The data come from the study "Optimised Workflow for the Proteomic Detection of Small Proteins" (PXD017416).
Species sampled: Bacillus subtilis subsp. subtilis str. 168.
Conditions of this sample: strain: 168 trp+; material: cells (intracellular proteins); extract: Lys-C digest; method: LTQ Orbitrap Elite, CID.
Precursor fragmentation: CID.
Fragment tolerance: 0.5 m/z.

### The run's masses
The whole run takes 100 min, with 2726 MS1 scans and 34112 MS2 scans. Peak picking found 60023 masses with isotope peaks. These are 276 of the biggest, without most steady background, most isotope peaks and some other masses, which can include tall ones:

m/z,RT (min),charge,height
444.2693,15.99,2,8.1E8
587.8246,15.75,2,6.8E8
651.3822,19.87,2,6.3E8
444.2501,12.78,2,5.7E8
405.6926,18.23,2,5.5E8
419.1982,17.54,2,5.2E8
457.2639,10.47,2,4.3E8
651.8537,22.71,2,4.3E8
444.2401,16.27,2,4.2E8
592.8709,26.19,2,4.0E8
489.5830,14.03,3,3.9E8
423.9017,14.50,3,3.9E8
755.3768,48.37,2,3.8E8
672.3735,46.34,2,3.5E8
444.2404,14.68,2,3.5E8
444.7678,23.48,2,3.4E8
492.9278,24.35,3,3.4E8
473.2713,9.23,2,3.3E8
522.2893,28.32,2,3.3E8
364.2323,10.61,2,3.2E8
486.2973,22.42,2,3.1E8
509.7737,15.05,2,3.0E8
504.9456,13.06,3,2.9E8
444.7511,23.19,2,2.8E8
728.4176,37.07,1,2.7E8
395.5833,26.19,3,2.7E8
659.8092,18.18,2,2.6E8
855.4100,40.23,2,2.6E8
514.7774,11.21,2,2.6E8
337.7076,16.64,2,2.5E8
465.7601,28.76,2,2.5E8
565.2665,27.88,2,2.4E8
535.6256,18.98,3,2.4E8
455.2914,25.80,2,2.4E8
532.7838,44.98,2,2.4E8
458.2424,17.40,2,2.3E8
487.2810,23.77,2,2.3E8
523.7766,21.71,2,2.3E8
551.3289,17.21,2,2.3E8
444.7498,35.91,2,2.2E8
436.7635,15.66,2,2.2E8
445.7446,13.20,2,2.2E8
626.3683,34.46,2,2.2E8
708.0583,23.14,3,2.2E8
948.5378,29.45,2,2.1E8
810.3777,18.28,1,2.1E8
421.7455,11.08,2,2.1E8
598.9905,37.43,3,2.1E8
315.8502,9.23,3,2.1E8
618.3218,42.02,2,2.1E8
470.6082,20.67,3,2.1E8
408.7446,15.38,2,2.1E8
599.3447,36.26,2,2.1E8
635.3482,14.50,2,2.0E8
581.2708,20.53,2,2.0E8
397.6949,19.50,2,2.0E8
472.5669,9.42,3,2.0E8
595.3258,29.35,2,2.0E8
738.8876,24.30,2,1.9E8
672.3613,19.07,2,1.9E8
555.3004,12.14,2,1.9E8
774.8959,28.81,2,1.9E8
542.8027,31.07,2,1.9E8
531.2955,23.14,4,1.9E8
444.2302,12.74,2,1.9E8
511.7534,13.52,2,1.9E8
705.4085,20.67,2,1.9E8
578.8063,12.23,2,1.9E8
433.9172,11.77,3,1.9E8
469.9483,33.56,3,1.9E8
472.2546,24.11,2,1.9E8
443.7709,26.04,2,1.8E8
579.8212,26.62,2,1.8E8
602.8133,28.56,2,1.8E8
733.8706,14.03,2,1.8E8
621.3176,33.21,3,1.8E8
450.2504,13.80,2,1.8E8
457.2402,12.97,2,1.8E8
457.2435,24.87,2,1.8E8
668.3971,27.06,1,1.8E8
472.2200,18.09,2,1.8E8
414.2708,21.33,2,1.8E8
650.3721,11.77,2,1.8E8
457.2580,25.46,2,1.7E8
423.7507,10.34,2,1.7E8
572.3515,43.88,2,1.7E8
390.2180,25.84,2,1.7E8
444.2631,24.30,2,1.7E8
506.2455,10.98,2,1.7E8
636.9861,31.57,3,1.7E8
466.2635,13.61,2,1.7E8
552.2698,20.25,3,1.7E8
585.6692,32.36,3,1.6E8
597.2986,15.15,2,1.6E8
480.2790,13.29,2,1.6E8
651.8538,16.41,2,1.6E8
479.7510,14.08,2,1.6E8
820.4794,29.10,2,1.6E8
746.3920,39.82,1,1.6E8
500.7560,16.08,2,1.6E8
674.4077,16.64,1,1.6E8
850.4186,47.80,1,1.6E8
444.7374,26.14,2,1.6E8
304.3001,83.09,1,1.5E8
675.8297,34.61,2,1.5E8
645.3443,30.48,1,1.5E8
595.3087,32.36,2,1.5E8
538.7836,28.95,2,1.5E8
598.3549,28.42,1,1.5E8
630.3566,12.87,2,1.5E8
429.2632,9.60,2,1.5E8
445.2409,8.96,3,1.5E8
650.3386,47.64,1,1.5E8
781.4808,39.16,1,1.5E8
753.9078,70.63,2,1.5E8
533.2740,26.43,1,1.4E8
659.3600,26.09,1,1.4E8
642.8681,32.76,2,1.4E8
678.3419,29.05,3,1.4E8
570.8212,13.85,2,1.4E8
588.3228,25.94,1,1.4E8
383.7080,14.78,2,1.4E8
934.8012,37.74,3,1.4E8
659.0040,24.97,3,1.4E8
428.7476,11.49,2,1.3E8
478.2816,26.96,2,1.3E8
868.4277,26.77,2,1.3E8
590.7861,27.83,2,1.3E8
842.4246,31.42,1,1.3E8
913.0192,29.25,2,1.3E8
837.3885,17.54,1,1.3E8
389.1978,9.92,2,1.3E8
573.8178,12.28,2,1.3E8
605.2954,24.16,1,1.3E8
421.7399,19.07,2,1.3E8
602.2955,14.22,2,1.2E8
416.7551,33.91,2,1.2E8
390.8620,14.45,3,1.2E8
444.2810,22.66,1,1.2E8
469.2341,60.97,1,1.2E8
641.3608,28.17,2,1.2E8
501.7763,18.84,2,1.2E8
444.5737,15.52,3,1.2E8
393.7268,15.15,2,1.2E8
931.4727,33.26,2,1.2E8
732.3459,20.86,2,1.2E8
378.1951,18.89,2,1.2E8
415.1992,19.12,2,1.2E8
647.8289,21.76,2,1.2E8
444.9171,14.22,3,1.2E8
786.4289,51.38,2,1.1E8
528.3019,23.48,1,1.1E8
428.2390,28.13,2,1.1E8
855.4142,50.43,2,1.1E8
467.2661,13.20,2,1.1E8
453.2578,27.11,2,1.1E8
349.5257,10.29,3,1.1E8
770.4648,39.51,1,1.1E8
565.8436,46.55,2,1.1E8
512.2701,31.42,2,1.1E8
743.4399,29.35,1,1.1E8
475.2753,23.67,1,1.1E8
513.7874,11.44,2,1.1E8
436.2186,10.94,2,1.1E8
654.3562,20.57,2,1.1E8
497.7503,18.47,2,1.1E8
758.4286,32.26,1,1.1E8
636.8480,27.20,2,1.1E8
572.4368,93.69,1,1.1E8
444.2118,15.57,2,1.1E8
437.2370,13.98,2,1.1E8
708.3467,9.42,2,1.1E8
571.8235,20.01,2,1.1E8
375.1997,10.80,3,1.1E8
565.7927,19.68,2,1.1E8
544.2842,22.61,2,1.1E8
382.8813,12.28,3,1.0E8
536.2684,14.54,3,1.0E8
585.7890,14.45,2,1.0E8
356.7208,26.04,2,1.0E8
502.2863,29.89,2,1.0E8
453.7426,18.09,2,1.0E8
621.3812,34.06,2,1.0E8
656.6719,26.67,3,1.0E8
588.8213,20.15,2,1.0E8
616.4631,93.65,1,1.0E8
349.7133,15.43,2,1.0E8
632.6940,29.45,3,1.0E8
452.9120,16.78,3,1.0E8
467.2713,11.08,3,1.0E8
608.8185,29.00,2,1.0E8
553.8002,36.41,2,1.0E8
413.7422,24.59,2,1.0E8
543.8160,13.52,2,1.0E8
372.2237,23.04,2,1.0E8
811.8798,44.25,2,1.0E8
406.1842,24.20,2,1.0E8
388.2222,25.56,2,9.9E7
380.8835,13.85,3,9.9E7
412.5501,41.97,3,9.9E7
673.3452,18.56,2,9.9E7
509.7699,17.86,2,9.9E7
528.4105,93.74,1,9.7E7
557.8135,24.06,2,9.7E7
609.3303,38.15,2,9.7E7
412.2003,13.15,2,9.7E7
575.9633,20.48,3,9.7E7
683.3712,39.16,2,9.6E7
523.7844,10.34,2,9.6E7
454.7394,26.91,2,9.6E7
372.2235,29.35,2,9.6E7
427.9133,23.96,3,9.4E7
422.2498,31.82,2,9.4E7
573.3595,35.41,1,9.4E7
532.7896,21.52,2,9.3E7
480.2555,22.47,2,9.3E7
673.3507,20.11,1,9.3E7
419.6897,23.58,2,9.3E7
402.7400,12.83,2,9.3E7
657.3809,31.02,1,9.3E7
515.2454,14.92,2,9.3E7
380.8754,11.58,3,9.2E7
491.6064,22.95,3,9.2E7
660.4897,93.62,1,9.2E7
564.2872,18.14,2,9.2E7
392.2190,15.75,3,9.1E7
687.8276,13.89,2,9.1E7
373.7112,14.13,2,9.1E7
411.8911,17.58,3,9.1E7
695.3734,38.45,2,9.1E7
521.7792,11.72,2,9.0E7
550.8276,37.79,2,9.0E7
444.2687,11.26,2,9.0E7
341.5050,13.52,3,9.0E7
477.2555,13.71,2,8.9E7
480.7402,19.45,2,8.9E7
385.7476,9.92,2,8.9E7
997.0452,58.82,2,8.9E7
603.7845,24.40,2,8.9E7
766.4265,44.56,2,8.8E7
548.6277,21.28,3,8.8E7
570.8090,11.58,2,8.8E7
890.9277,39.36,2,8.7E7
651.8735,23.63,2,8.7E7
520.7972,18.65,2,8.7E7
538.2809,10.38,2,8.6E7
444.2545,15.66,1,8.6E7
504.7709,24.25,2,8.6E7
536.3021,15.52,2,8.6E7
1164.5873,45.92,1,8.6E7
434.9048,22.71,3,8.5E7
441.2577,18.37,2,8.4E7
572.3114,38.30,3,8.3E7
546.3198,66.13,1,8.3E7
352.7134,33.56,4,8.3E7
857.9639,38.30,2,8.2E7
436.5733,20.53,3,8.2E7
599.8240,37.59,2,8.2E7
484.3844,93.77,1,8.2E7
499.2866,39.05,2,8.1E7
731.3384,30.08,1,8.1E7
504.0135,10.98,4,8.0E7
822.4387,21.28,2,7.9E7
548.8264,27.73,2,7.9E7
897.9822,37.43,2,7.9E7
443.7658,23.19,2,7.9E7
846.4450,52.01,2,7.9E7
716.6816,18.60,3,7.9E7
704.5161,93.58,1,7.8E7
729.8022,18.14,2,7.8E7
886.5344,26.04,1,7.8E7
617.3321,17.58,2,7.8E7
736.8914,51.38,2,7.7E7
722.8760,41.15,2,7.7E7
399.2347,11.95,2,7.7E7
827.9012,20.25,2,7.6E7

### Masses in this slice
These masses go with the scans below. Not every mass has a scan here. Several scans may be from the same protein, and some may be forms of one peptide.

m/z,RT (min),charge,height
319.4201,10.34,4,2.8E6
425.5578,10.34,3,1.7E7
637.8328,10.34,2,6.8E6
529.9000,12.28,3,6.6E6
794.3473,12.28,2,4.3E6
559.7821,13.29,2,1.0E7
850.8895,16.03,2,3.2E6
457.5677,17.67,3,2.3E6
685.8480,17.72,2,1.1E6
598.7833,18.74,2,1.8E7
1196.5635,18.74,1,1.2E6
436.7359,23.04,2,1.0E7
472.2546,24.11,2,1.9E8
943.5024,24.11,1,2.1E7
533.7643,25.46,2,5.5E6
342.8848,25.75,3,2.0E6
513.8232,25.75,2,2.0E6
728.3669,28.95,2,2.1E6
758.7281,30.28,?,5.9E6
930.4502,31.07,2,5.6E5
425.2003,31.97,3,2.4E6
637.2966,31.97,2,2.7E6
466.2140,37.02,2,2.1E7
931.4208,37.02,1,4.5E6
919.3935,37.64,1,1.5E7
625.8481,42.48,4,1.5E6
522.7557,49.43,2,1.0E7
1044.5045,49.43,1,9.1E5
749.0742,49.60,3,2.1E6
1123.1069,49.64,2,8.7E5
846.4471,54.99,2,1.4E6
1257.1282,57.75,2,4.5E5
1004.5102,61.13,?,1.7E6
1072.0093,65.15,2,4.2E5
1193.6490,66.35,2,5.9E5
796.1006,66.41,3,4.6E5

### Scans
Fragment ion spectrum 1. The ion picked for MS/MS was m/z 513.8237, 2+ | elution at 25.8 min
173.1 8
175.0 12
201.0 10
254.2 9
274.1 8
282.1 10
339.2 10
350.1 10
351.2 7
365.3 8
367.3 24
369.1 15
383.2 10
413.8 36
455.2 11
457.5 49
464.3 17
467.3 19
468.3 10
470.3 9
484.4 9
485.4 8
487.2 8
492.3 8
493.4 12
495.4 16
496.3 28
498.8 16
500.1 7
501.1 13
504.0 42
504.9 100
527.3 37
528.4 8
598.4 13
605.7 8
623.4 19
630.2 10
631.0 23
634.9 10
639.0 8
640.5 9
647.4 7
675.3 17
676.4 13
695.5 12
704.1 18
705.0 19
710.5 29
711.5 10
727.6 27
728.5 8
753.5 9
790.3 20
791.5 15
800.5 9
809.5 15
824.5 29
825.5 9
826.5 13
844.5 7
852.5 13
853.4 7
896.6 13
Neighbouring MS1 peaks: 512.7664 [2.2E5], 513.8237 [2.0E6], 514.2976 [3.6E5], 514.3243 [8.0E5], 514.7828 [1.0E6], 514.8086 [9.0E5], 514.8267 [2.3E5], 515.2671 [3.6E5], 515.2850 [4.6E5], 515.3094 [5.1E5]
Ions assigned:
175.0	y1 +R
274.1	y2 +V
527.3	y4 +PR
640.5	y5 +L
727.6	y6 +S
826.5	y7 +V
413.8	y7^2
457.5	y8^2 +S
201.0	b2 +IS
500.1	b5 +VSL
753.5	b7 +PR
852.5	b8 +V
623.4	y5-NH3
710.5	y6-NH3
809.5	y7-NH3
282.1	b3-H2O
173.1	a2
504.9	prec-H2O^2
528.4	y4+i
711.5	y6-NH3+i
728.5	y6+i
853.4	b8+i
Putative peptide: ISVSLPRVR [confident, 99%]

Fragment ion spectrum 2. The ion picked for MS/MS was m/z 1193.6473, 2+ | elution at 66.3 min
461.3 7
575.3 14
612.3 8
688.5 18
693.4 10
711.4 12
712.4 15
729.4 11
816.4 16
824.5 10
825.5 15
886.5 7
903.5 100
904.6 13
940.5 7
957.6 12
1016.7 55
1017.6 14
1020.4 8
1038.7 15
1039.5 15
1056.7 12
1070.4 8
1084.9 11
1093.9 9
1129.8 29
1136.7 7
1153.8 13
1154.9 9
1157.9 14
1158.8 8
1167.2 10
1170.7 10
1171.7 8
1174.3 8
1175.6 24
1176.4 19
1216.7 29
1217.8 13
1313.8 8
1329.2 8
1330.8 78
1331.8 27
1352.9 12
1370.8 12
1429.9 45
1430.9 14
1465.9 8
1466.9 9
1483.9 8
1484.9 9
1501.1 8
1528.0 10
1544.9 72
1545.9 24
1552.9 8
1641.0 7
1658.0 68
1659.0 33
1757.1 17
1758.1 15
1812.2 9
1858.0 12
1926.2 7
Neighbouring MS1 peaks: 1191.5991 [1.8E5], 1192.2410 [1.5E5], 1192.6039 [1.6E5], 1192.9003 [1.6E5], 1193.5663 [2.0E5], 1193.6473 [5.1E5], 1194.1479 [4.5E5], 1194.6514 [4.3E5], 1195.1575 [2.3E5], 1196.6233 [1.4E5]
Ions assigned:
461.3	y4
575.3	y5 +N
688.5	y6 +L
816.4	y7 +Q
903.5	y8 +S
1016.7	y9 +L
1129.8	y10 +L
1216.7	y11 +S
1330.8	y12 +N
1429.9	y13 +V
1544.9	y14 +D
1658.0	y15 +L
1757.1	y16 +V
1858.0	y17 +T
1093.9	y20^2 +LNT
729.4	b7
957.6	b9 +LD
1056.7	b10 +V
1170.7	b11 +N
1370.8	b13 +SL
1483.9	b14 +L
1812.2	b17 +SQL
1926.2	b18 +N
886.5	y8-NH3
1313.8	y12-NH3
1641.0	y15-NH3
612.3	b6-H2O
711.4	b7-H2O
712.4	b7-NH3
824.5	b8-H2O
825.5	b8-NH3
940.5	b9-NH3
1038.7	b10-H2O
1039.5	b10-NH3
1465.9	b14-H2O
1466.9	b14-NH3
1552.9	b15-H2O
904.6	y8+i
1017.6	y9+i
1171.7	b11+i
1217.8	y11+i
1331.8	y12+i
1430.9	y13+i
1484.9	b14+i
1545.9	y14+i
1659.0	y15+i
1758.1	y16+i
Putative peptide: AELNTTVLDVNSLLSQLNSLNK [confident, 99%]

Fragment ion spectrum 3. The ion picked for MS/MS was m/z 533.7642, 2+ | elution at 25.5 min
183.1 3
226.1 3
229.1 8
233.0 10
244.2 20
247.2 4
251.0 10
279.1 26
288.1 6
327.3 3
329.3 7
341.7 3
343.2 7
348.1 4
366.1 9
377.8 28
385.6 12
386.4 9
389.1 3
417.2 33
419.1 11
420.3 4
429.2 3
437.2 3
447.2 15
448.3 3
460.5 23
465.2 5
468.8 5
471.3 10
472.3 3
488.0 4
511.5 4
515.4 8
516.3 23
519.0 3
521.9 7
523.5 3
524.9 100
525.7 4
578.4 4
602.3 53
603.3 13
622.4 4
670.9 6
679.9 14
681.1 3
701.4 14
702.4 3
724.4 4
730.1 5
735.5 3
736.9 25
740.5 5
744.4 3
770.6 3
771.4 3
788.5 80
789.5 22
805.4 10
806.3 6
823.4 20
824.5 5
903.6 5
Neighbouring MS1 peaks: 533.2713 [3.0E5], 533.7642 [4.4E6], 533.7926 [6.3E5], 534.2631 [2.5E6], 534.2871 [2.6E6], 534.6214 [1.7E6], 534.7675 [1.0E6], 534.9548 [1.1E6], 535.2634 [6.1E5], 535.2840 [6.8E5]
Ions assigned:
244.2	y2 +PK
343.2	y3 +V
471.3	y4 +Q
602.3	y5 +M
701.4	y6 +V
788.5	y7 +S
903.6	y8 +D
279.1	b2 +YD
366.1	b3 +S
465.2	b4 +V
724.4	b6 +MQ
823.4	b7 +V
226.1	y2-H2O
348.1	b3-H2O
447.2	b4-H2O
805.4	b7-H2O
251.0	a2
437.2	a4
524.9	prec-H2O^2
448.3	b4-H2O+i
472.3	y4+i
603.3	y5+i
702.4	y6+i
789.5	y7+i
824.5	b7+i
Putative peptide: YDSVMQVPK [confident, 99%]

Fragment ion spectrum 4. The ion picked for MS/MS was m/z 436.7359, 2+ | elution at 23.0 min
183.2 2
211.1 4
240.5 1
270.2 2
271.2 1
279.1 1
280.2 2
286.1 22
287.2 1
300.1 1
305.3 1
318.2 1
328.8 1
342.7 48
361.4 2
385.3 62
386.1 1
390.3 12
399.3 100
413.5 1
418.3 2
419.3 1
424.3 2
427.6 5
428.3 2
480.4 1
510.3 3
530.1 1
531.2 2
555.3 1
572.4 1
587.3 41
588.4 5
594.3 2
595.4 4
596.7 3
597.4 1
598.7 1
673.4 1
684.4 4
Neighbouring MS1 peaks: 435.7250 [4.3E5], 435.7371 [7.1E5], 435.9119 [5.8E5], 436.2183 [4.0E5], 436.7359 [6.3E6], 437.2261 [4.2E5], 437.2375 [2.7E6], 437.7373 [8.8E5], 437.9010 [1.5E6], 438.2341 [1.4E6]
Ions assigned:
286.1	y3 +PIG
399.3	b3 +LRE
587.3	b5 +GM
684.4	b6 +P
342.7	b6^2
390.3	b7-H2O^2
588.4	b5+i
Putative peptide: LREGMPIG [fairly confident, 85%]; alternatively none of these [doubtful, 15%]

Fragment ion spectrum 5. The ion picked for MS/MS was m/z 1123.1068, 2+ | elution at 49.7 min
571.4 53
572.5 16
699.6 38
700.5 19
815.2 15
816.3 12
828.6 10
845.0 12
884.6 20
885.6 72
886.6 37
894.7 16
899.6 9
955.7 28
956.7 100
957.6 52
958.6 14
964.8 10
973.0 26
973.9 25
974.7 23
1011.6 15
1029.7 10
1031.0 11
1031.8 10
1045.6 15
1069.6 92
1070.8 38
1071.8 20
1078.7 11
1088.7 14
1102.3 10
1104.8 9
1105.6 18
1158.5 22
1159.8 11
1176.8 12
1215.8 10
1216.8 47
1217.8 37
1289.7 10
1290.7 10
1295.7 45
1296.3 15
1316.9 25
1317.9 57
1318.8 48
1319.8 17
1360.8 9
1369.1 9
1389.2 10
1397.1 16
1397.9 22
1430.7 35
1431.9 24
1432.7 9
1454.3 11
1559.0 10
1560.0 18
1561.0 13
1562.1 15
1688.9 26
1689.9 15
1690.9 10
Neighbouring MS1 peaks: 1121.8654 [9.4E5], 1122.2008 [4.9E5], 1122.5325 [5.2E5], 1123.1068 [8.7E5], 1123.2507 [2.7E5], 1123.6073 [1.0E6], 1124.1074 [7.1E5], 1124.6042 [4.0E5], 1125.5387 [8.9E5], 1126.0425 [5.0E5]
Ions assigned:
571.4	y5
699.6	y6 +K
828.6	y7 +Q(+0.98)
885.6	y8 +G
956.7	y9 +A
1069.6	y10 +I
1216.8	y11 +F
1317.9	y12 +T
1430.7	y13 +L
1560.0	y14 +E
1688.9	y15 +E
845.0	y15^2
894.7	y16^2 +V
815.2	b8
1029.7	b10 +LT
1176.8	b11 +F
1289.7	b12 +I
1360.8	b13 +A
1011.6	b10-H2O
1158.5	b11-H2O
572.5	y5+i
700.5	y6+i
886.6	y8+i
957.6	y9+i
1217.8	y11+i
1290.7	b12+i
1318.8	y12+i
1431.9	y13+i
1561.0	y14+i
1689.9	y15+i
Putative peptide: AIDSAVEELTFIAGQ(+0.98)KPVVTR [fairly confident, 95%]

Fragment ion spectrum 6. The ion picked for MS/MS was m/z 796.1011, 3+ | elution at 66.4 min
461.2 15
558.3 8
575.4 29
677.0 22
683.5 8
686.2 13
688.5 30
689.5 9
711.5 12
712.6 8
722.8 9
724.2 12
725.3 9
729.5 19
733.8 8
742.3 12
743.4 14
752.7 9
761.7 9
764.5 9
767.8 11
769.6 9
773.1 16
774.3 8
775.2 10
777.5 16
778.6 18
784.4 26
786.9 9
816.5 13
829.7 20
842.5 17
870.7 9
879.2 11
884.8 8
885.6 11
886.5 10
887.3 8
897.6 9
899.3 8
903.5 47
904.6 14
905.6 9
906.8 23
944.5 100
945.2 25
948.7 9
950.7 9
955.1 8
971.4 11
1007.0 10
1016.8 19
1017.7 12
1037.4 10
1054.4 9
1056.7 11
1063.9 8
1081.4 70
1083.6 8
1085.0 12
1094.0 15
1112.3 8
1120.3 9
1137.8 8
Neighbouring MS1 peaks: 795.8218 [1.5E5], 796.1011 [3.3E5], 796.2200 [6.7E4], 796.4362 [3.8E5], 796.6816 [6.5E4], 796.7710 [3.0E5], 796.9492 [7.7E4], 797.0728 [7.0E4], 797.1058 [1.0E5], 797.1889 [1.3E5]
The same neutral mass as scan 2, in a different charge state and at about the same time. Shared peaks include scan 2's b7, b10, y4, y5, y6, y7, y8 and y9.
Ions assigned:
461.2	y4
575.4	y5 +N
688.5	y6 +L
816.5	y7 +Q
903.5	y8 +S
1016.8	y9 +L
773.1	y14^2
829.7	y15^2 +L
879.2	y16^2 +V
729.5	b7
842.5	b8 +L
1056.7	b10 +DV
686.2	b13^2 +NSL
906.8	b17^2
1007.0	b19^2 +NS
1063.9	b20^2 +L
558.3	y5-NH3
689.5	y6+i
904.6	y8+i
1017.7	y9+i
Putative peptide: AELNTTVLDVNSLLSQLNSLNK [confident, 99%]

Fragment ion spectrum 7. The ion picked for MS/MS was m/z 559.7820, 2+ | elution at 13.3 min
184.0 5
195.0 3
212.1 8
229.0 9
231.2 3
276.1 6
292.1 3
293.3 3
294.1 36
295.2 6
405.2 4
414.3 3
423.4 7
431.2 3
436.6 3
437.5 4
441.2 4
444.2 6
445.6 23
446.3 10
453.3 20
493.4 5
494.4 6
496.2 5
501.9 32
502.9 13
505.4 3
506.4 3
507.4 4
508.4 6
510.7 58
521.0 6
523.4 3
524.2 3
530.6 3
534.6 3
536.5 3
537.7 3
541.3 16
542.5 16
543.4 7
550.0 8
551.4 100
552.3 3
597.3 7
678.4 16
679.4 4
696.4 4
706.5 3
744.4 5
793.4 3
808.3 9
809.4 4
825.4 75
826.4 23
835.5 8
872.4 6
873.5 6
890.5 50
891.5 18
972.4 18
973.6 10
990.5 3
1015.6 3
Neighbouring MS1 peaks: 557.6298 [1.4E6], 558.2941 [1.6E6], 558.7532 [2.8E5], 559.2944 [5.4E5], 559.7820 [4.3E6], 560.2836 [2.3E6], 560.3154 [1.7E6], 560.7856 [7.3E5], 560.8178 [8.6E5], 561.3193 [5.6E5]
Ions assigned:
294.1	y2 +FK
678.4	y5 +RVE
793.4	y6 +D
890.5	y7 +P
229.0	b2 +NN
441.2	b4 +PD
597.3	b5 +R
696.4	b6 +V
825.4	b7 +E
972.4	b8 +F
276.1	y2-H2O
872.4	y7-H2O
873.5	y7-NH3
212.1	b2-NH3
808.3	b7-NH3
809.4	b7-NH3+i
826.4	b7+i
891.5	y7+i
973.6	b8+i
Putative peptide: NNPDRVEFK [confident, 99%]

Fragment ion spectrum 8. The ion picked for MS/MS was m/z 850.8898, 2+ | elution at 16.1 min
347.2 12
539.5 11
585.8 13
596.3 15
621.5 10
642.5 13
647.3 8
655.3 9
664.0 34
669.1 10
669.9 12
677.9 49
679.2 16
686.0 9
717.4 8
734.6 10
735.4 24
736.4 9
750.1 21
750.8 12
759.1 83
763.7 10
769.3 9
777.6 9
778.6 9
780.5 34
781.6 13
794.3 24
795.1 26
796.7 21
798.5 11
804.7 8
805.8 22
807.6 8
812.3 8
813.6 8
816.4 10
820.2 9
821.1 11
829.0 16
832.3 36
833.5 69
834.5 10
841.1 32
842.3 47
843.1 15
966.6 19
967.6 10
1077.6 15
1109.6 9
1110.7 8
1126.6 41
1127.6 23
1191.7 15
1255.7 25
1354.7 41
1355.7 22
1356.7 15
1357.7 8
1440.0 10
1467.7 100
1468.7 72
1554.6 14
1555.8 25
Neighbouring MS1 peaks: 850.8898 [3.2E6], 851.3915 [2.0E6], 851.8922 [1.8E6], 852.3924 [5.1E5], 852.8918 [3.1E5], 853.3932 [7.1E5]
Ions assigned:
347.2	y3 +ISK
780.5	y6 +RNY
966.6	y8 +GE
1126.6	y9 +C(+57.02)
1255.7	y10 +E
1356.7	y11 +T
679.2	y11^2
759.1	y12^2 +C(+57.02)
735.4	b6
1077.6	b9 +GER
539.5	b9^2
1191.7	b10 +N
596.3	b10^2
1354.7	b11 +Y
677.9	b11^2
1467.7	b12 +I
734.6	b12^2
1554.6	b13 +S
1109.6	y9-NH3
717.4	b6-H2O
842.3	prec-H2O^2
736.4	b6+i
781.6	y6+i
967.6	y8+i
1127.6	y9+i
1355.7	b11+i
1357.7	y11+i
1468.7	b12+i
Putative peptide: LAC(+57.02)TEC(+57.02)GERNYISK [confident, 99%]

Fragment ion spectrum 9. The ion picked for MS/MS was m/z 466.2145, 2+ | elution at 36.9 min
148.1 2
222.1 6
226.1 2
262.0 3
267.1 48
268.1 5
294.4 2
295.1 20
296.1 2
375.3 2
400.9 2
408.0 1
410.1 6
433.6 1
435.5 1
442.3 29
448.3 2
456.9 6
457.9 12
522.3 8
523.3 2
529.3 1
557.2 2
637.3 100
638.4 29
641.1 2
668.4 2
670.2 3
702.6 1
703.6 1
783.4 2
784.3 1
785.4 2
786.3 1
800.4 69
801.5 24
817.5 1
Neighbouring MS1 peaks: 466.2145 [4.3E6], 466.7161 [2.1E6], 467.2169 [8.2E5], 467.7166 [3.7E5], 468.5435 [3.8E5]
Ions assigned:
262.0	y2 +DK
522.3	y4 +FL
637.3	y5 +D
800.4	y6 +Y
295.1	b2 +MY
410.1	b3 +D
557.2	b4 +F
670.2	b5 +L
785.4	b6 +D
783.4	y6-NH3
267.1	a2
523.3	y4+i
638.4	y5+i
784.3	y6-NH3+i
786.3	b6+i
801.5	y6+i
Putative peptide: MYDFLDK [confident, 99%]

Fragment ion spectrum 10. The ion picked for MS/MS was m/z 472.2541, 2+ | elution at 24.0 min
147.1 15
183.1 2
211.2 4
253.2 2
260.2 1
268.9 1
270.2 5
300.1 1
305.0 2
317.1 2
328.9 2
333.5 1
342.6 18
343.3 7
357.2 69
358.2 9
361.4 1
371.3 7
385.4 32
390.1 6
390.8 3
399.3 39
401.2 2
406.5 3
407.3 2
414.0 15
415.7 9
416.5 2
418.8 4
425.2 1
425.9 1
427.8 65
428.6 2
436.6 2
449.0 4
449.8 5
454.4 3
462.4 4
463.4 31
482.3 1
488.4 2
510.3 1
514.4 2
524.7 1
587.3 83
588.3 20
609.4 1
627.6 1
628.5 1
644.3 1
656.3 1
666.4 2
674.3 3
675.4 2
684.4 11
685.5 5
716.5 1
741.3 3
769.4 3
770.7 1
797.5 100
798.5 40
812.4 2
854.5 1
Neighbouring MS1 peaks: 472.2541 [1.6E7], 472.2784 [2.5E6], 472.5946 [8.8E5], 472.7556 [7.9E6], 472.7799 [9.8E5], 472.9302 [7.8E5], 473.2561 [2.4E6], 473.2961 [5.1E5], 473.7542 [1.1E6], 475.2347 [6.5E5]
Against scan 4, the neutral mass is about 71.04 Da heavier. The peaks in common include scan 4's b3, b5, b6 and b6^2. Shifted by that mass: scan 4's y3 to 357.2 (y4 here).
Ions assigned:
147.1	y2 +GA
357.2	y4 +PI
674.3	y7 +EGM
415.7	y8^2 +R
270.2	b2 +LR
399.3	b3 +E
587.3	b5 +GM
684.4	b6 +P
342.6	b6^2
797.5	b7 +I
427.8	b8^2 +G
253.2	b2-NH3
371.3	a3
769.4	a7
463.4	prec-H2O^2
358.2	y4+i
588.3	b5+i
675.4	y7+i
685.5	b6+i
798.5	b7+i
Putative peptide: LREGMPIGA [confident, 99%]

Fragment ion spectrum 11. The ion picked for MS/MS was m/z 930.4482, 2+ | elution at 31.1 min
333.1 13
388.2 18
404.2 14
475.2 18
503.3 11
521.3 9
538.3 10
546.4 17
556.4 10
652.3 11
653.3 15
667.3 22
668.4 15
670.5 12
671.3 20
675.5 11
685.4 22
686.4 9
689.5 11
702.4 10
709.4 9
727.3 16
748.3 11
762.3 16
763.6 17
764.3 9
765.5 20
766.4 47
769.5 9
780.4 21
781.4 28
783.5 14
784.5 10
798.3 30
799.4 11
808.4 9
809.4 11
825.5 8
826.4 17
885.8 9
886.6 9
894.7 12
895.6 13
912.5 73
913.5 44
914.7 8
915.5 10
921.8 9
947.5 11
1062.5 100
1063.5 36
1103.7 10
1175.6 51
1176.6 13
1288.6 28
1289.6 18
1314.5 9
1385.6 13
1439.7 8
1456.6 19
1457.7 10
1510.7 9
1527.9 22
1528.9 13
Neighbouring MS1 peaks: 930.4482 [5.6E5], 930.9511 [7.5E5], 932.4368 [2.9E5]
Ions assigned:
333.1	y3 +GKE
404.2	y4 +A
475.2	y5 +A
546.4	y6 +A
675.5	y7 +E
762.3	y8 +S
947.5	y10 +GQ
1062.5	y11 +N(+0.98)
1175.6	y12 +L
1288.6	y13 +L
809.4	y16^2 +NSQ
685.4	b6
798.3	b7 +L
1314.5	b12
1385.6	b13 +A
1456.6	b14 +A
667.3	b6-H2O
780.4	b7-H2O
781.4	b7-NH3
1439.7	b14-NH3
1510.7	b15-NH3
686.4	b6+i
799.4	b7+i
1063.5	y11+i
1176.6	y12+i
1289.6	y13+i
1457.7	b14+i
Putative peptide: EINSQLLN(+0.98)GQSEAAAGKE [confident, 98%]

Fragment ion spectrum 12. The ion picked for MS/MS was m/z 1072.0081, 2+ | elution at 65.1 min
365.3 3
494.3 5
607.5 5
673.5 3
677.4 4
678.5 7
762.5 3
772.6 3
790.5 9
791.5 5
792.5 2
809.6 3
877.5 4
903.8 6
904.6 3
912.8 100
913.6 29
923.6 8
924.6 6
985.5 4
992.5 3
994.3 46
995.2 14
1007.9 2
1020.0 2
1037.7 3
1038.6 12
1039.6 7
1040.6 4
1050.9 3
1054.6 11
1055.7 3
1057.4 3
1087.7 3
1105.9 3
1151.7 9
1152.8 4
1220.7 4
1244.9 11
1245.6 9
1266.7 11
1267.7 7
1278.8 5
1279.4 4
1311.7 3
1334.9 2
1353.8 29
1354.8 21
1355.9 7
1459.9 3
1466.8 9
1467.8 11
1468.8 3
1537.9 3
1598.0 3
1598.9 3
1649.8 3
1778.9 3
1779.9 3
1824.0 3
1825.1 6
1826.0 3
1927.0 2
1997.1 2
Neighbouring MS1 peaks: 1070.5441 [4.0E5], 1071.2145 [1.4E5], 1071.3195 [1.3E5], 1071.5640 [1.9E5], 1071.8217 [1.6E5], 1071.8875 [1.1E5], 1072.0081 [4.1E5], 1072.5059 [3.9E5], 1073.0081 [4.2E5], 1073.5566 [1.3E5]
Ions assigned:
365.3	y3 +FAK
494.3	y4 +E
607.5	y5 +L
678.5	y6 +A
809.6	y7 +M
923.6	y8 +N
1038.6	y9 +D
1151.7	y10 +L
1266.7	y11 +D
1353.8	y12 +S
1466.8	y13 +L
1598.0	y14 +M
1824.0	y16 +PE
912.8	y16^2
994.3	y17^2 +Y
677.4	b6
790.5	b7 +L
877.5	b8 +S
992.5	b9 +D
1220.7	b11 +LD
1649.8	b15
1778.9	b16 +E
1997.1	b18 +FA
772.6	b7-H2O
1087.7	b10-H2O
762.5	a7
1039.6	y9+i
1152.8	y10+i
1267.7	y11+i
1354.8	y12+i
1598.9	y14+i
1779.9	b16+i
Putative peptide: GVYPEMLSDLDNMALEFAK [confident, 99%]

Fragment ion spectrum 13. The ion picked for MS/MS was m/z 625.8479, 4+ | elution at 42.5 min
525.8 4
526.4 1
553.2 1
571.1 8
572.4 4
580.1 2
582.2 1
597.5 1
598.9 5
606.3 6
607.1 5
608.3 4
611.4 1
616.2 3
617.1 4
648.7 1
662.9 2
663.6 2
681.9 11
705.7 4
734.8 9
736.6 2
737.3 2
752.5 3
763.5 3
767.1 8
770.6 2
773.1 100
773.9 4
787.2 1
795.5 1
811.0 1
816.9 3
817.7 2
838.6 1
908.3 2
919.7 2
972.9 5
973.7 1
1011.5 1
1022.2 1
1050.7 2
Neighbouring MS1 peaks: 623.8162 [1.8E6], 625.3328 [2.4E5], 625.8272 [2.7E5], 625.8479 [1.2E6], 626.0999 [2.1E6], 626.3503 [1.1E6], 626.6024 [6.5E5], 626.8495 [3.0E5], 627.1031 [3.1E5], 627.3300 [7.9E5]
Ions assigned:
770.6	y7
571.1	y10^2 +GQK(+57.02)
606.3	y11^2 +A
662.9	y12^2 +I
681.9	y18^3
734.8	y20^3 +SA
773.1	y21^3 +D
752.5	y7-H2O
Putative peptide: AIDSAVEELTFIAGQK(+57.02)PVVTRAK [leaning, 70%]; alternatively none of these [doubtful, 30%]

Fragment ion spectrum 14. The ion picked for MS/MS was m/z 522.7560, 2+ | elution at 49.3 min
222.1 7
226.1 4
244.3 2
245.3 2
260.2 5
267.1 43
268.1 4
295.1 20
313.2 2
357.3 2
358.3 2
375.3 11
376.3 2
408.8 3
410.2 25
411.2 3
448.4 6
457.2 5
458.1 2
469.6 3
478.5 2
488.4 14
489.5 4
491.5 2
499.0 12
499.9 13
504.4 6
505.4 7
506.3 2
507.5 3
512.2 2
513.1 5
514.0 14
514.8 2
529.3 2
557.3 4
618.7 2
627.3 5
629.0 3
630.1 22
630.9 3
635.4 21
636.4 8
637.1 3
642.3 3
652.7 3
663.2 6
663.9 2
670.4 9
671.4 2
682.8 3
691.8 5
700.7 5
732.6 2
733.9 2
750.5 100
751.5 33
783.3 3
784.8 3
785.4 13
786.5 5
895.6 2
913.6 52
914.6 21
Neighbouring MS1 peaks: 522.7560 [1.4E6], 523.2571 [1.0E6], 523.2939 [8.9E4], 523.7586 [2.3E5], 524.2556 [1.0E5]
Relative to scan 9, the neutral mass is about 113.08 Da heavier. Recurring here: that scan's b2, b3, b4, b5 and b6. Moved by the same mass: that scan's y2 to 375.3 (y3 here), y4 to 635.4 (y5 here), y5 to 750.5 (y6 here), y6 to 913.6 (y7 here).
Ions assigned:
260.2	y2 +KL
375.3	y3 +D
488.4	y4 +L
635.4	y5 +F
750.5	y6 +D
913.6	y7 +Y
295.1	b2 +MY
410.2	b3 +D
557.3	b4 +F
670.4	b5 +L
785.4	b6 +D
357.3	y3-H2O
358.3	y3-NH3
267.1	a2
514.0	prec-H2O^2
376.3	y3+i
411.2	b3+i
489.5	y4+i
636.4	y5+i
671.4	b5+i
751.5	y6+i
786.5	b6+i
914.6	y7+i
Putative peptide: MYDFLDKL [confident, 99%]

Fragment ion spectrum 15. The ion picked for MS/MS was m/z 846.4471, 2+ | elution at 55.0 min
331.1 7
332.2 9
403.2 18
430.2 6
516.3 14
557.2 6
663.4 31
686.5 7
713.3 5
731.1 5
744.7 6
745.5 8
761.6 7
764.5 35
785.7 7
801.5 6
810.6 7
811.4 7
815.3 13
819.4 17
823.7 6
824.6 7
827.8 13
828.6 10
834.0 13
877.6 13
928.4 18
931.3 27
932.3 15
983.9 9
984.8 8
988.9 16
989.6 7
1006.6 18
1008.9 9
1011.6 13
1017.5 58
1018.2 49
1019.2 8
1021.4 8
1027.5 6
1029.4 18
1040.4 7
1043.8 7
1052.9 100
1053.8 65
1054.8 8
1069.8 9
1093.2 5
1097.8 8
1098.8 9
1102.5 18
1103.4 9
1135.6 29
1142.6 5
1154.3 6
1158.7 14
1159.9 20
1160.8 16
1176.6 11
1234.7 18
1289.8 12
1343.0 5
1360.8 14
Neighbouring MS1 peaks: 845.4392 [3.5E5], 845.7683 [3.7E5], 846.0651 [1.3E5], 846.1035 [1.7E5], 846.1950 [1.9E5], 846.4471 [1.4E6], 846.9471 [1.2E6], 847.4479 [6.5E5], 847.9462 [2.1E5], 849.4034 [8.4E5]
Relative to scan 5, the neutral mass is about 553.32 Da lighter. The peaks in common include scan 5's b8, b10, b11, b12 and b13. Shifted by that mass: that scan's y8 to 332.2 (y3 here), y9 to 403.2 (y4 here), y10 to 516.3 (y5 here), y11 to 663.4 (y6 here), y12 to 764.5 (y7 here).
Ions assigned:
332.2	y3 +GQK
403.2	y4 +A
516.3	y5 +I
663.4	y6 +F
764.5	y7 +T
877.6	y8 +L
1006.6	y9 +E
1135.6	y10 +E
1234.7	y11 +V
557.2	b6
686.5	b7 +E
815.3	b8 +E
928.4	b9 +L
1029.4	b10 +T
1176.6	b11 +F
1289.8	b12 +I
1360.8	b13 +A
989.6	y9-NH3
745.5	y14-H2O^2
430.2	a5
Putative peptide: AIDSAVEELTFIAGQK [confident, 99%]

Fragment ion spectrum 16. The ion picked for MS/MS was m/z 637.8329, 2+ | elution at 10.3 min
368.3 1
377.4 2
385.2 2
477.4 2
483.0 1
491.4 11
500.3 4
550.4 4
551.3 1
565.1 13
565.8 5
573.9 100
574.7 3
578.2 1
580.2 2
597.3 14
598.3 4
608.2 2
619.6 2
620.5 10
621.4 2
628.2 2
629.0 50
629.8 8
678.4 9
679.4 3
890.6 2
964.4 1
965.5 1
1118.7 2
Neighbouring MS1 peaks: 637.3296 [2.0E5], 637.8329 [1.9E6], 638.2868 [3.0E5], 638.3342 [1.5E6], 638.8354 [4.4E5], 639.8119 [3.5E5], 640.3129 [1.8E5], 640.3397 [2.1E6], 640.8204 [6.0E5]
Relative to scan 7, this peptide measures about 156.10 Da heavier. Shared peaks include that scan's y5. Moved by the same mass: scan 7's b2 to 385.2 (b3 here), b4 to 597.3 (b5 here).
Ions assigned:
678.4	y5
385.2	b3 +RNN
597.3	b5 +PD
491.4	b8^2 +RVE
565.1	b9^2 +F
580.2	b5-NH3
964.4	b8-NH3
629.0	prec-H2O^2
598.3	b5+i
679.4	y5+i
Putative peptide: RNNPDRVEFK [confident, 99%]

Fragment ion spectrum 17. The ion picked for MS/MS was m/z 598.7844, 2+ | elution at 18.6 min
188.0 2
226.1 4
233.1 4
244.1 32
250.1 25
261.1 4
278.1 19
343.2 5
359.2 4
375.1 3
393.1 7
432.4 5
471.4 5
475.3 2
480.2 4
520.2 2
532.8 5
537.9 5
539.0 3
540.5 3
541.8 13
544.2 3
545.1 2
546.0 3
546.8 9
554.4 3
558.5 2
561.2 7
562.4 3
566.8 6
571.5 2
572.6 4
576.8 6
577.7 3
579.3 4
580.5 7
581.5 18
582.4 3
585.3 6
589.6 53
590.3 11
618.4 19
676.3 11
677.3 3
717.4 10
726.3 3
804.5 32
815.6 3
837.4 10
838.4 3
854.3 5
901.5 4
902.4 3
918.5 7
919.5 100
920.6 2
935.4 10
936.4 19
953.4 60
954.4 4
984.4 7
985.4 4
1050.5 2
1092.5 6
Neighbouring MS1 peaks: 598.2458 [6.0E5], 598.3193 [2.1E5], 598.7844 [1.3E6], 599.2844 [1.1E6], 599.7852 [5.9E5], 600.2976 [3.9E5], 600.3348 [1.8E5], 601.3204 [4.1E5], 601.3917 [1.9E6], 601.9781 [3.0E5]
Compared with scan 3, the neutral mass is about 130.04 Da heavier. The peaks in common include scan 3's y2, y3 and y4. Shifted by that mass: that scan's b6 to 854.3 (b7 here), b7 to 953.4 (b8 here).
Ions assigned:
244.1	y2 +PK
343.2	y3 +V
471.4	y4 +Q
618.4	y5 +M(+15.99)
717.4	y6 +V
359.2	y6^2
804.5	y7 +S
919.5	y8 +D
541.8	y9^2 +Y
278.1	b2 +NY
393.1	b3 +D
480.2	b4 +S
579.3	b5 +V
726.3	b6 +M(+15.99)
854.3	b7 +Q
953.4	b8 +V
1050.5	b9 +P
226.1	y2-H2O
901.5	y8-H2O
261.1	b2-NH3
375.1	b3-H2O
561.2	b5-H2O
837.4	b7-NH3
935.4	b8-H2O
936.4	b8-NH3
250.1	a2
589.6	prec-H2O^2
562.4	b5-H2O+i
838.4	b7-NH3+i
920.6	y8+i
954.4	b8+i
Putative peptide: NYDSVM(+15.99)QVPK [confident, 99%]

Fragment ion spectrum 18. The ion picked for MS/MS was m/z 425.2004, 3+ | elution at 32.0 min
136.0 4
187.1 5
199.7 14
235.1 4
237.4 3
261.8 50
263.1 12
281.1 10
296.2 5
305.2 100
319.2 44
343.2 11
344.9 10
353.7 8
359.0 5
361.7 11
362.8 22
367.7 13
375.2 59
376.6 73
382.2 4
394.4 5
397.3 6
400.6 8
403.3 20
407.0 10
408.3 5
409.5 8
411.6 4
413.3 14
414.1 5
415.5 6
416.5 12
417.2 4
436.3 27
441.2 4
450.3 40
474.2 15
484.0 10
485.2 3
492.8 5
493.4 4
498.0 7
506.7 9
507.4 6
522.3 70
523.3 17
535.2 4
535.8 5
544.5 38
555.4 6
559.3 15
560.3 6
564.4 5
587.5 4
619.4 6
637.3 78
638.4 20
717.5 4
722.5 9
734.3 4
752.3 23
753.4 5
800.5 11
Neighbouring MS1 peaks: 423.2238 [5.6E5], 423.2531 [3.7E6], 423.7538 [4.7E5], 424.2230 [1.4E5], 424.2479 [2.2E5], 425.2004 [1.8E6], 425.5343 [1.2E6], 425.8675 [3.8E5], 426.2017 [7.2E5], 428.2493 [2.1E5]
Compared with scan 9, the neutral mass is about 342.16 Da heavier. Recurring here: scan 9's y4 and y6. Shifted by that mass: scan 9's b3 to 752.3 (b6 here).
Ions assigned:
375.2	y3 +LDK
522.3	y4 +F
261.8	y4^2
800.5	y6 +YD
544.5	y8^2 +RM
187.1	b2 +GE
343.2	b3 +R
474.2	b4 +M
752.3	b6 +YD
376.6	b6^2
450.3	b7^2 +F
506.7	b8^2 +L
564.4	b9^2 +D
734.3	b6-H2O
367.7	b6-H2O^2
319.2	y5^2 or b5^2
637.3	y5 or b5
136.0	Imm-Y
523.3	y4+i
753.4	b6+i
Putative peptide: GERMYDFLDK [confident, 99%]

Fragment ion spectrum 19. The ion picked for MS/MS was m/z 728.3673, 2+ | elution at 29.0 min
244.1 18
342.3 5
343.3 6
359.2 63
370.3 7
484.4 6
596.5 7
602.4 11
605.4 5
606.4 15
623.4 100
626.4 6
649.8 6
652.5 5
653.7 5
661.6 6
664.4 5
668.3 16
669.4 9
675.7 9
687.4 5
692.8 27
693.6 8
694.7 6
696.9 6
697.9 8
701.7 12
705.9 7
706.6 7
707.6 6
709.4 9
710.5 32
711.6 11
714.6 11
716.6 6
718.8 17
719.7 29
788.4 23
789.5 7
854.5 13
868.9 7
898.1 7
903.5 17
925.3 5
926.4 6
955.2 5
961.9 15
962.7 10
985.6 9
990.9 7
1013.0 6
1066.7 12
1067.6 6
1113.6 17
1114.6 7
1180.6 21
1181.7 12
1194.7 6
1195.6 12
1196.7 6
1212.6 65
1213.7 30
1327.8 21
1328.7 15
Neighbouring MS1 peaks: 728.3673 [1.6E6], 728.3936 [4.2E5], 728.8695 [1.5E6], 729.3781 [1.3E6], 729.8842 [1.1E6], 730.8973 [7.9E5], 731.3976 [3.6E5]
Against scan 3, the neutral mass is about 389.21 Da heavier. Recurring here: scan 3's y2, y3, y5, y6, y7 and y8. Shifted by that mass: scan 3's b2 to 668.3 (b5 here), b4 to 854.5 (b7 here), b6 to 1113.6 (b9 here), b7 to 1212.6 (b10 here).
Ions assigned:
244.1	y2 +PK
343.3	y3 +V
602.4	y5 +MQ
701.7	y6 +V
788.4	y7 +S
903.5	y8 +D
1066.7	y9 +Y
1180.6	y10 +N
1327.8	y11 +F
664.4	y11^2
668.3	b5
854.5	b7 +SV
985.6	b8 +M
1113.6	b9 +Q
1212.6	b10 +V
1194.7	b10-H2O
1195.6	b10-NH3
719.7	prec-H2O^2
669.4	b5+i
789.5	y7+i
1067.6	y9+i
1114.6	b9+i
1181.7	y10+i
1196.7	b10-NH3+i
1213.7	b10+i
1328.7	y11+i
Putative peptide: KFNYDSVMQVPK [confident, 99%]

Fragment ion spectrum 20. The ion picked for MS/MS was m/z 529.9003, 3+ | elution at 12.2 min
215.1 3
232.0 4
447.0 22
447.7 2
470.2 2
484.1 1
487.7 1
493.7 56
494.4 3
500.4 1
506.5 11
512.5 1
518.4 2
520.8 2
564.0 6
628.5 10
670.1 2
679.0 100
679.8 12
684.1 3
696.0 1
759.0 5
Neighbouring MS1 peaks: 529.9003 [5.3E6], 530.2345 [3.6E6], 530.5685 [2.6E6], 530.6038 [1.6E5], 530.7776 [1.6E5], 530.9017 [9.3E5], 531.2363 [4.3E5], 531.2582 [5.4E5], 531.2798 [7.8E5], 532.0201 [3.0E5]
Ions assigned:
564.0	y9^2
628.5	y10^2 +E
679.0	y11^2 +T
759.0	y12^2 +C(+57.02)
506.5	y12^3
232.0	b2 +AC(+57.02)
447.0	y11-H2O^3 or y7-NH3^2
Putative peptide: AC(+57.02)TEC(+57.02)GERNYISK [confident, 99%]

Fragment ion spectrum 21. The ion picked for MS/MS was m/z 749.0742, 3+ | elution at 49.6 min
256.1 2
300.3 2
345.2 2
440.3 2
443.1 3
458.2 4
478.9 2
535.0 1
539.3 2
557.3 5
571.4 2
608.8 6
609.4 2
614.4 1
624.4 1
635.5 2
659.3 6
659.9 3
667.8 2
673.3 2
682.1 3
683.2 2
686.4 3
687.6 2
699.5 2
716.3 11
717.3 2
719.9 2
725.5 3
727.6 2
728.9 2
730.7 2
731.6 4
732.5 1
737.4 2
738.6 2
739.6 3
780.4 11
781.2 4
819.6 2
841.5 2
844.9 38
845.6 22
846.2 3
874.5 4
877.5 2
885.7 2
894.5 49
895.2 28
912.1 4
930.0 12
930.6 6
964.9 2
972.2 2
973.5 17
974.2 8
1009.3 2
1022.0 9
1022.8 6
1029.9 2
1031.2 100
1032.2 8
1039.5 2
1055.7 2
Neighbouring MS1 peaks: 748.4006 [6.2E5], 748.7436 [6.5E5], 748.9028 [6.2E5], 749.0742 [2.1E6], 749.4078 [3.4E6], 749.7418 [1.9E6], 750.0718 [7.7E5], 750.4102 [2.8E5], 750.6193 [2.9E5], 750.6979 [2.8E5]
Same neutral mass as scan 5, at another charge and at about the same time. The peaks in common include scan 5's y5, y15^2 and y16^2.
Ions assigned:
571.4	y5
608.8	y11^2
659.3	y12^2 +T
716.3	y13^2 +L
780.4	y14^2 +E
844.9	y15^2 +E
894.5	y16^2 +V
930.0	y17^2 +A
973.5	y18^2 +S
1031.2	y19^2 +D
300.3	b3 +AID
458.2	b5 +SA
557.3	b6 +V
686.4	b7 +E
1022.0	y19-H2O^2
539.3	b6-H2O
Putative peptide: AIDSAVEELTFIAGQ(+0.98)KPVVTR [fairly confident, 95%]

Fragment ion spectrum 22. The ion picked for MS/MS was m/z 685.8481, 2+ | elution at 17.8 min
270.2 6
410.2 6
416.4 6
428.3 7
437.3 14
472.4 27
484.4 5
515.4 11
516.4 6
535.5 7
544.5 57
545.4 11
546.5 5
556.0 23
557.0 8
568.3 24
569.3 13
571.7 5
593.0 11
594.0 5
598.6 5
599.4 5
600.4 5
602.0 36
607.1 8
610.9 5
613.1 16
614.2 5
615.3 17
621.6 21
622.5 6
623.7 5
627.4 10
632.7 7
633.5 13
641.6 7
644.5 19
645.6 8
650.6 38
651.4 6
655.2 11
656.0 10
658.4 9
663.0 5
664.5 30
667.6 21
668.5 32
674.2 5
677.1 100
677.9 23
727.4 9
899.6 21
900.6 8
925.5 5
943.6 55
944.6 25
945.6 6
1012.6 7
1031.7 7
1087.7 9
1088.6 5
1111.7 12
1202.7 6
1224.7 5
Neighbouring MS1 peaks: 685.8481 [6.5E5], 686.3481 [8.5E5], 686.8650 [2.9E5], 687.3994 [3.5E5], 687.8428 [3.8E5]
Ions assigned:
416.4	y3 +RIK
644.5	y5 +VE
943.6	y8 +PSD
472.4	y8^2
1087.7	y10 +GS
544.5	y10^2
1202.7	y11 +D
602.0	y11^2
650.6	y12^2 +P
428.3	b5
727.4	b8 +PSD
1111.7	b11 +VER
1224.7	b12 +I
613.1	b12^2
627.4	y5-NH3
925.5	y8-H2O
1012.6	y9-H2O
593.0	y11-H2O^2
410.2	b5-H2O
677.1	prec-H2O^2
645.6	y5+i
944.6	y8+i
1088.6	y10+i
Putative peptide: APDGSPSDVERIK [confident, 99%]

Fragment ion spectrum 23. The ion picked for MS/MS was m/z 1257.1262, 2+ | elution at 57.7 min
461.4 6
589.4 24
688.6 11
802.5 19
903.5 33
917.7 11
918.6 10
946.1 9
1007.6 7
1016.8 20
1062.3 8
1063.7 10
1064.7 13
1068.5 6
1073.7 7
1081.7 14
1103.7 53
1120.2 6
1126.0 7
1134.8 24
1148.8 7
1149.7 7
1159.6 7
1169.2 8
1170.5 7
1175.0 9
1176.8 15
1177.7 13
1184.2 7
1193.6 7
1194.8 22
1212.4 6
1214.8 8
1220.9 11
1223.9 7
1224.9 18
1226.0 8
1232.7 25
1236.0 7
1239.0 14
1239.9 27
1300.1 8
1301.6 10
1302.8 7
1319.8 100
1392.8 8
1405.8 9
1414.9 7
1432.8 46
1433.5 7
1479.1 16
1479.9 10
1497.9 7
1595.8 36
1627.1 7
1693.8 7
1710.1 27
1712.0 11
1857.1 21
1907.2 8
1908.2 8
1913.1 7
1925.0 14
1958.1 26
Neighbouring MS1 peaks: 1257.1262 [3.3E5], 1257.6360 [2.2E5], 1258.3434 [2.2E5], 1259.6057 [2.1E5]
Ions assigned:
461.4	y4
589.4	y5 +Q
688.6	y6 +V
802.5	y7 +N
903.5	y8 +T
1016.8	y9 +L
1103.7	y10 +S
1232.7	y11 +E
1319.8	y12 +S
1432.8	y13 +I
1595.8	y14 +Y
1710.1	y15 +N
1857.1	y16 +F
1958.1	y17 +T
1081.7	b10
1194.8	b11 +I
1497.9	b14 +SES
1712.0	b16 +LT
1925.0	b18 +NV
1214.8	y11-H2O
1414.9	y13-H2O
1120.2	y20-H2O^2
1063.7	b10-H2O
1064.7	b10-NH3
1176.8	b11-H2O
1392.8	b13-H2O
1693.8	b16-H2O
1907.2	b18-H2O
1908.2	b18-H2O+i
Putative peptide: GQAVAETFNYISESLTNVQSNLK [confident, 99%]

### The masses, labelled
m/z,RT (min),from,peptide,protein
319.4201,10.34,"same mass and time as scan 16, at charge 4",RNNPDRVEFK,rpmGA
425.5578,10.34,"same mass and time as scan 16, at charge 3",RNNPDRVEFK,rpmGA
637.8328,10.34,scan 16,RNNPDRVEFK,rpmGA
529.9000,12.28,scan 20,AC(+57.02)TEC(+57.02)GERNYISK,rpmGA
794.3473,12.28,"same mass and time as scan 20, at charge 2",AC(+57.02)TEC(+57.02)GERNYISK,rpmGA
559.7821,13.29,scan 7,NNPDRVEFK,rpmGA
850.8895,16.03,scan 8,LAC(+57.02)TEC(+57.02)GERNYISK,rpmGA
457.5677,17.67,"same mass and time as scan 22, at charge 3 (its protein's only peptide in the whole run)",APDGSPSDVERIK,cysI (rests on one peptide)
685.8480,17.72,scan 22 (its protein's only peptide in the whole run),APDGSPSDVERIK,cysI (rests on one peptide)
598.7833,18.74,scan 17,NYDSVM(+15.99)QVPK,rplE
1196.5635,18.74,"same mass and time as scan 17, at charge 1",NYDSVM(+15.99)QVPK,rplE
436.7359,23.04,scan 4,LREGMPIG,rplE
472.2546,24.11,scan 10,LREGMPIGA,rplE
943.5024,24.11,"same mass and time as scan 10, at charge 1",LREGMPIGA,rplE
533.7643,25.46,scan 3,YDSVMQVPK,rplE
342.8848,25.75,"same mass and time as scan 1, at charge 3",ISVSLPRVR,rplE
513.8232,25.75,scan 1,ISVSLPRVR,rplE
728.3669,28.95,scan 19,KFNYDSVMQVPK,rplE
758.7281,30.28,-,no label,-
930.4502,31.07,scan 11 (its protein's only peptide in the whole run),EINSQLLN(+0.98)GQSEAAAGKE,aimA (rests on one peptide)
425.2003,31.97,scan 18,GERMYDFLDK,rplE
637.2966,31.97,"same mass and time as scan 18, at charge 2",GERMYDFLDK,rplE
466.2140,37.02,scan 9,MYDFLDK,rplE
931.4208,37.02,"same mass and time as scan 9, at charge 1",MYDFLDK,rplE
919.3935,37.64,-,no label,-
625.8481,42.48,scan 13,AIDSAVEELTFIAGQK(+57.02)PVVTRAK (uncertain),"rplE, if the peptide is right"
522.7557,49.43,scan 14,MYDFLDKL,rplE
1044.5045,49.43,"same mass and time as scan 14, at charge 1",MYDFLDKL,rplE
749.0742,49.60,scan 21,AIDSAVEELTFIAGQ(+0.98)KPVVTR,rplE
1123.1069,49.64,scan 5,AIDSAVEELTFIAGQ(+0.98)KPVVTR,rplE
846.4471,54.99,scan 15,AIDSAVEELTFIAGQK,rplE
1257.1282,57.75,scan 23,GQAVAETFNYISESLTNVQSNLK,flgK
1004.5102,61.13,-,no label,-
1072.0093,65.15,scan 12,GVYPEMLSDLDNMALEFAK,flgK
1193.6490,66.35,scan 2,AELNTTVLDVNSLLSQLNSLNK,flgK
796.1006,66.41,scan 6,AELNTTVLDVNSLLSQLNSLNK,flgK

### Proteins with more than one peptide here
- Scans 1, 3, 4, 5, 9, 10, 14, 15, 17, 18, 19 and 21: 11 peptides of Large ribosomal subunit protein uL5 (rplE, P12877). These scans cover residues 19-30, 49-69, 79-87 and 93-112 of its 179 residues. Scan 13 may belong here too.
- Scans 2, 6, 12 and 23: 3 peptides of Flagellar hook-associated protein 1 (flgK, P39810). These scans cover residues 148-192 and 319-337 of its 507 residues.
- Scans 7, 8, 16 and 20: 4 peptides of Large ribosomal subunit protein bL33A (rpmGA, P56849). These scans cover residues 7-20 and 24-33 of its 49 residues.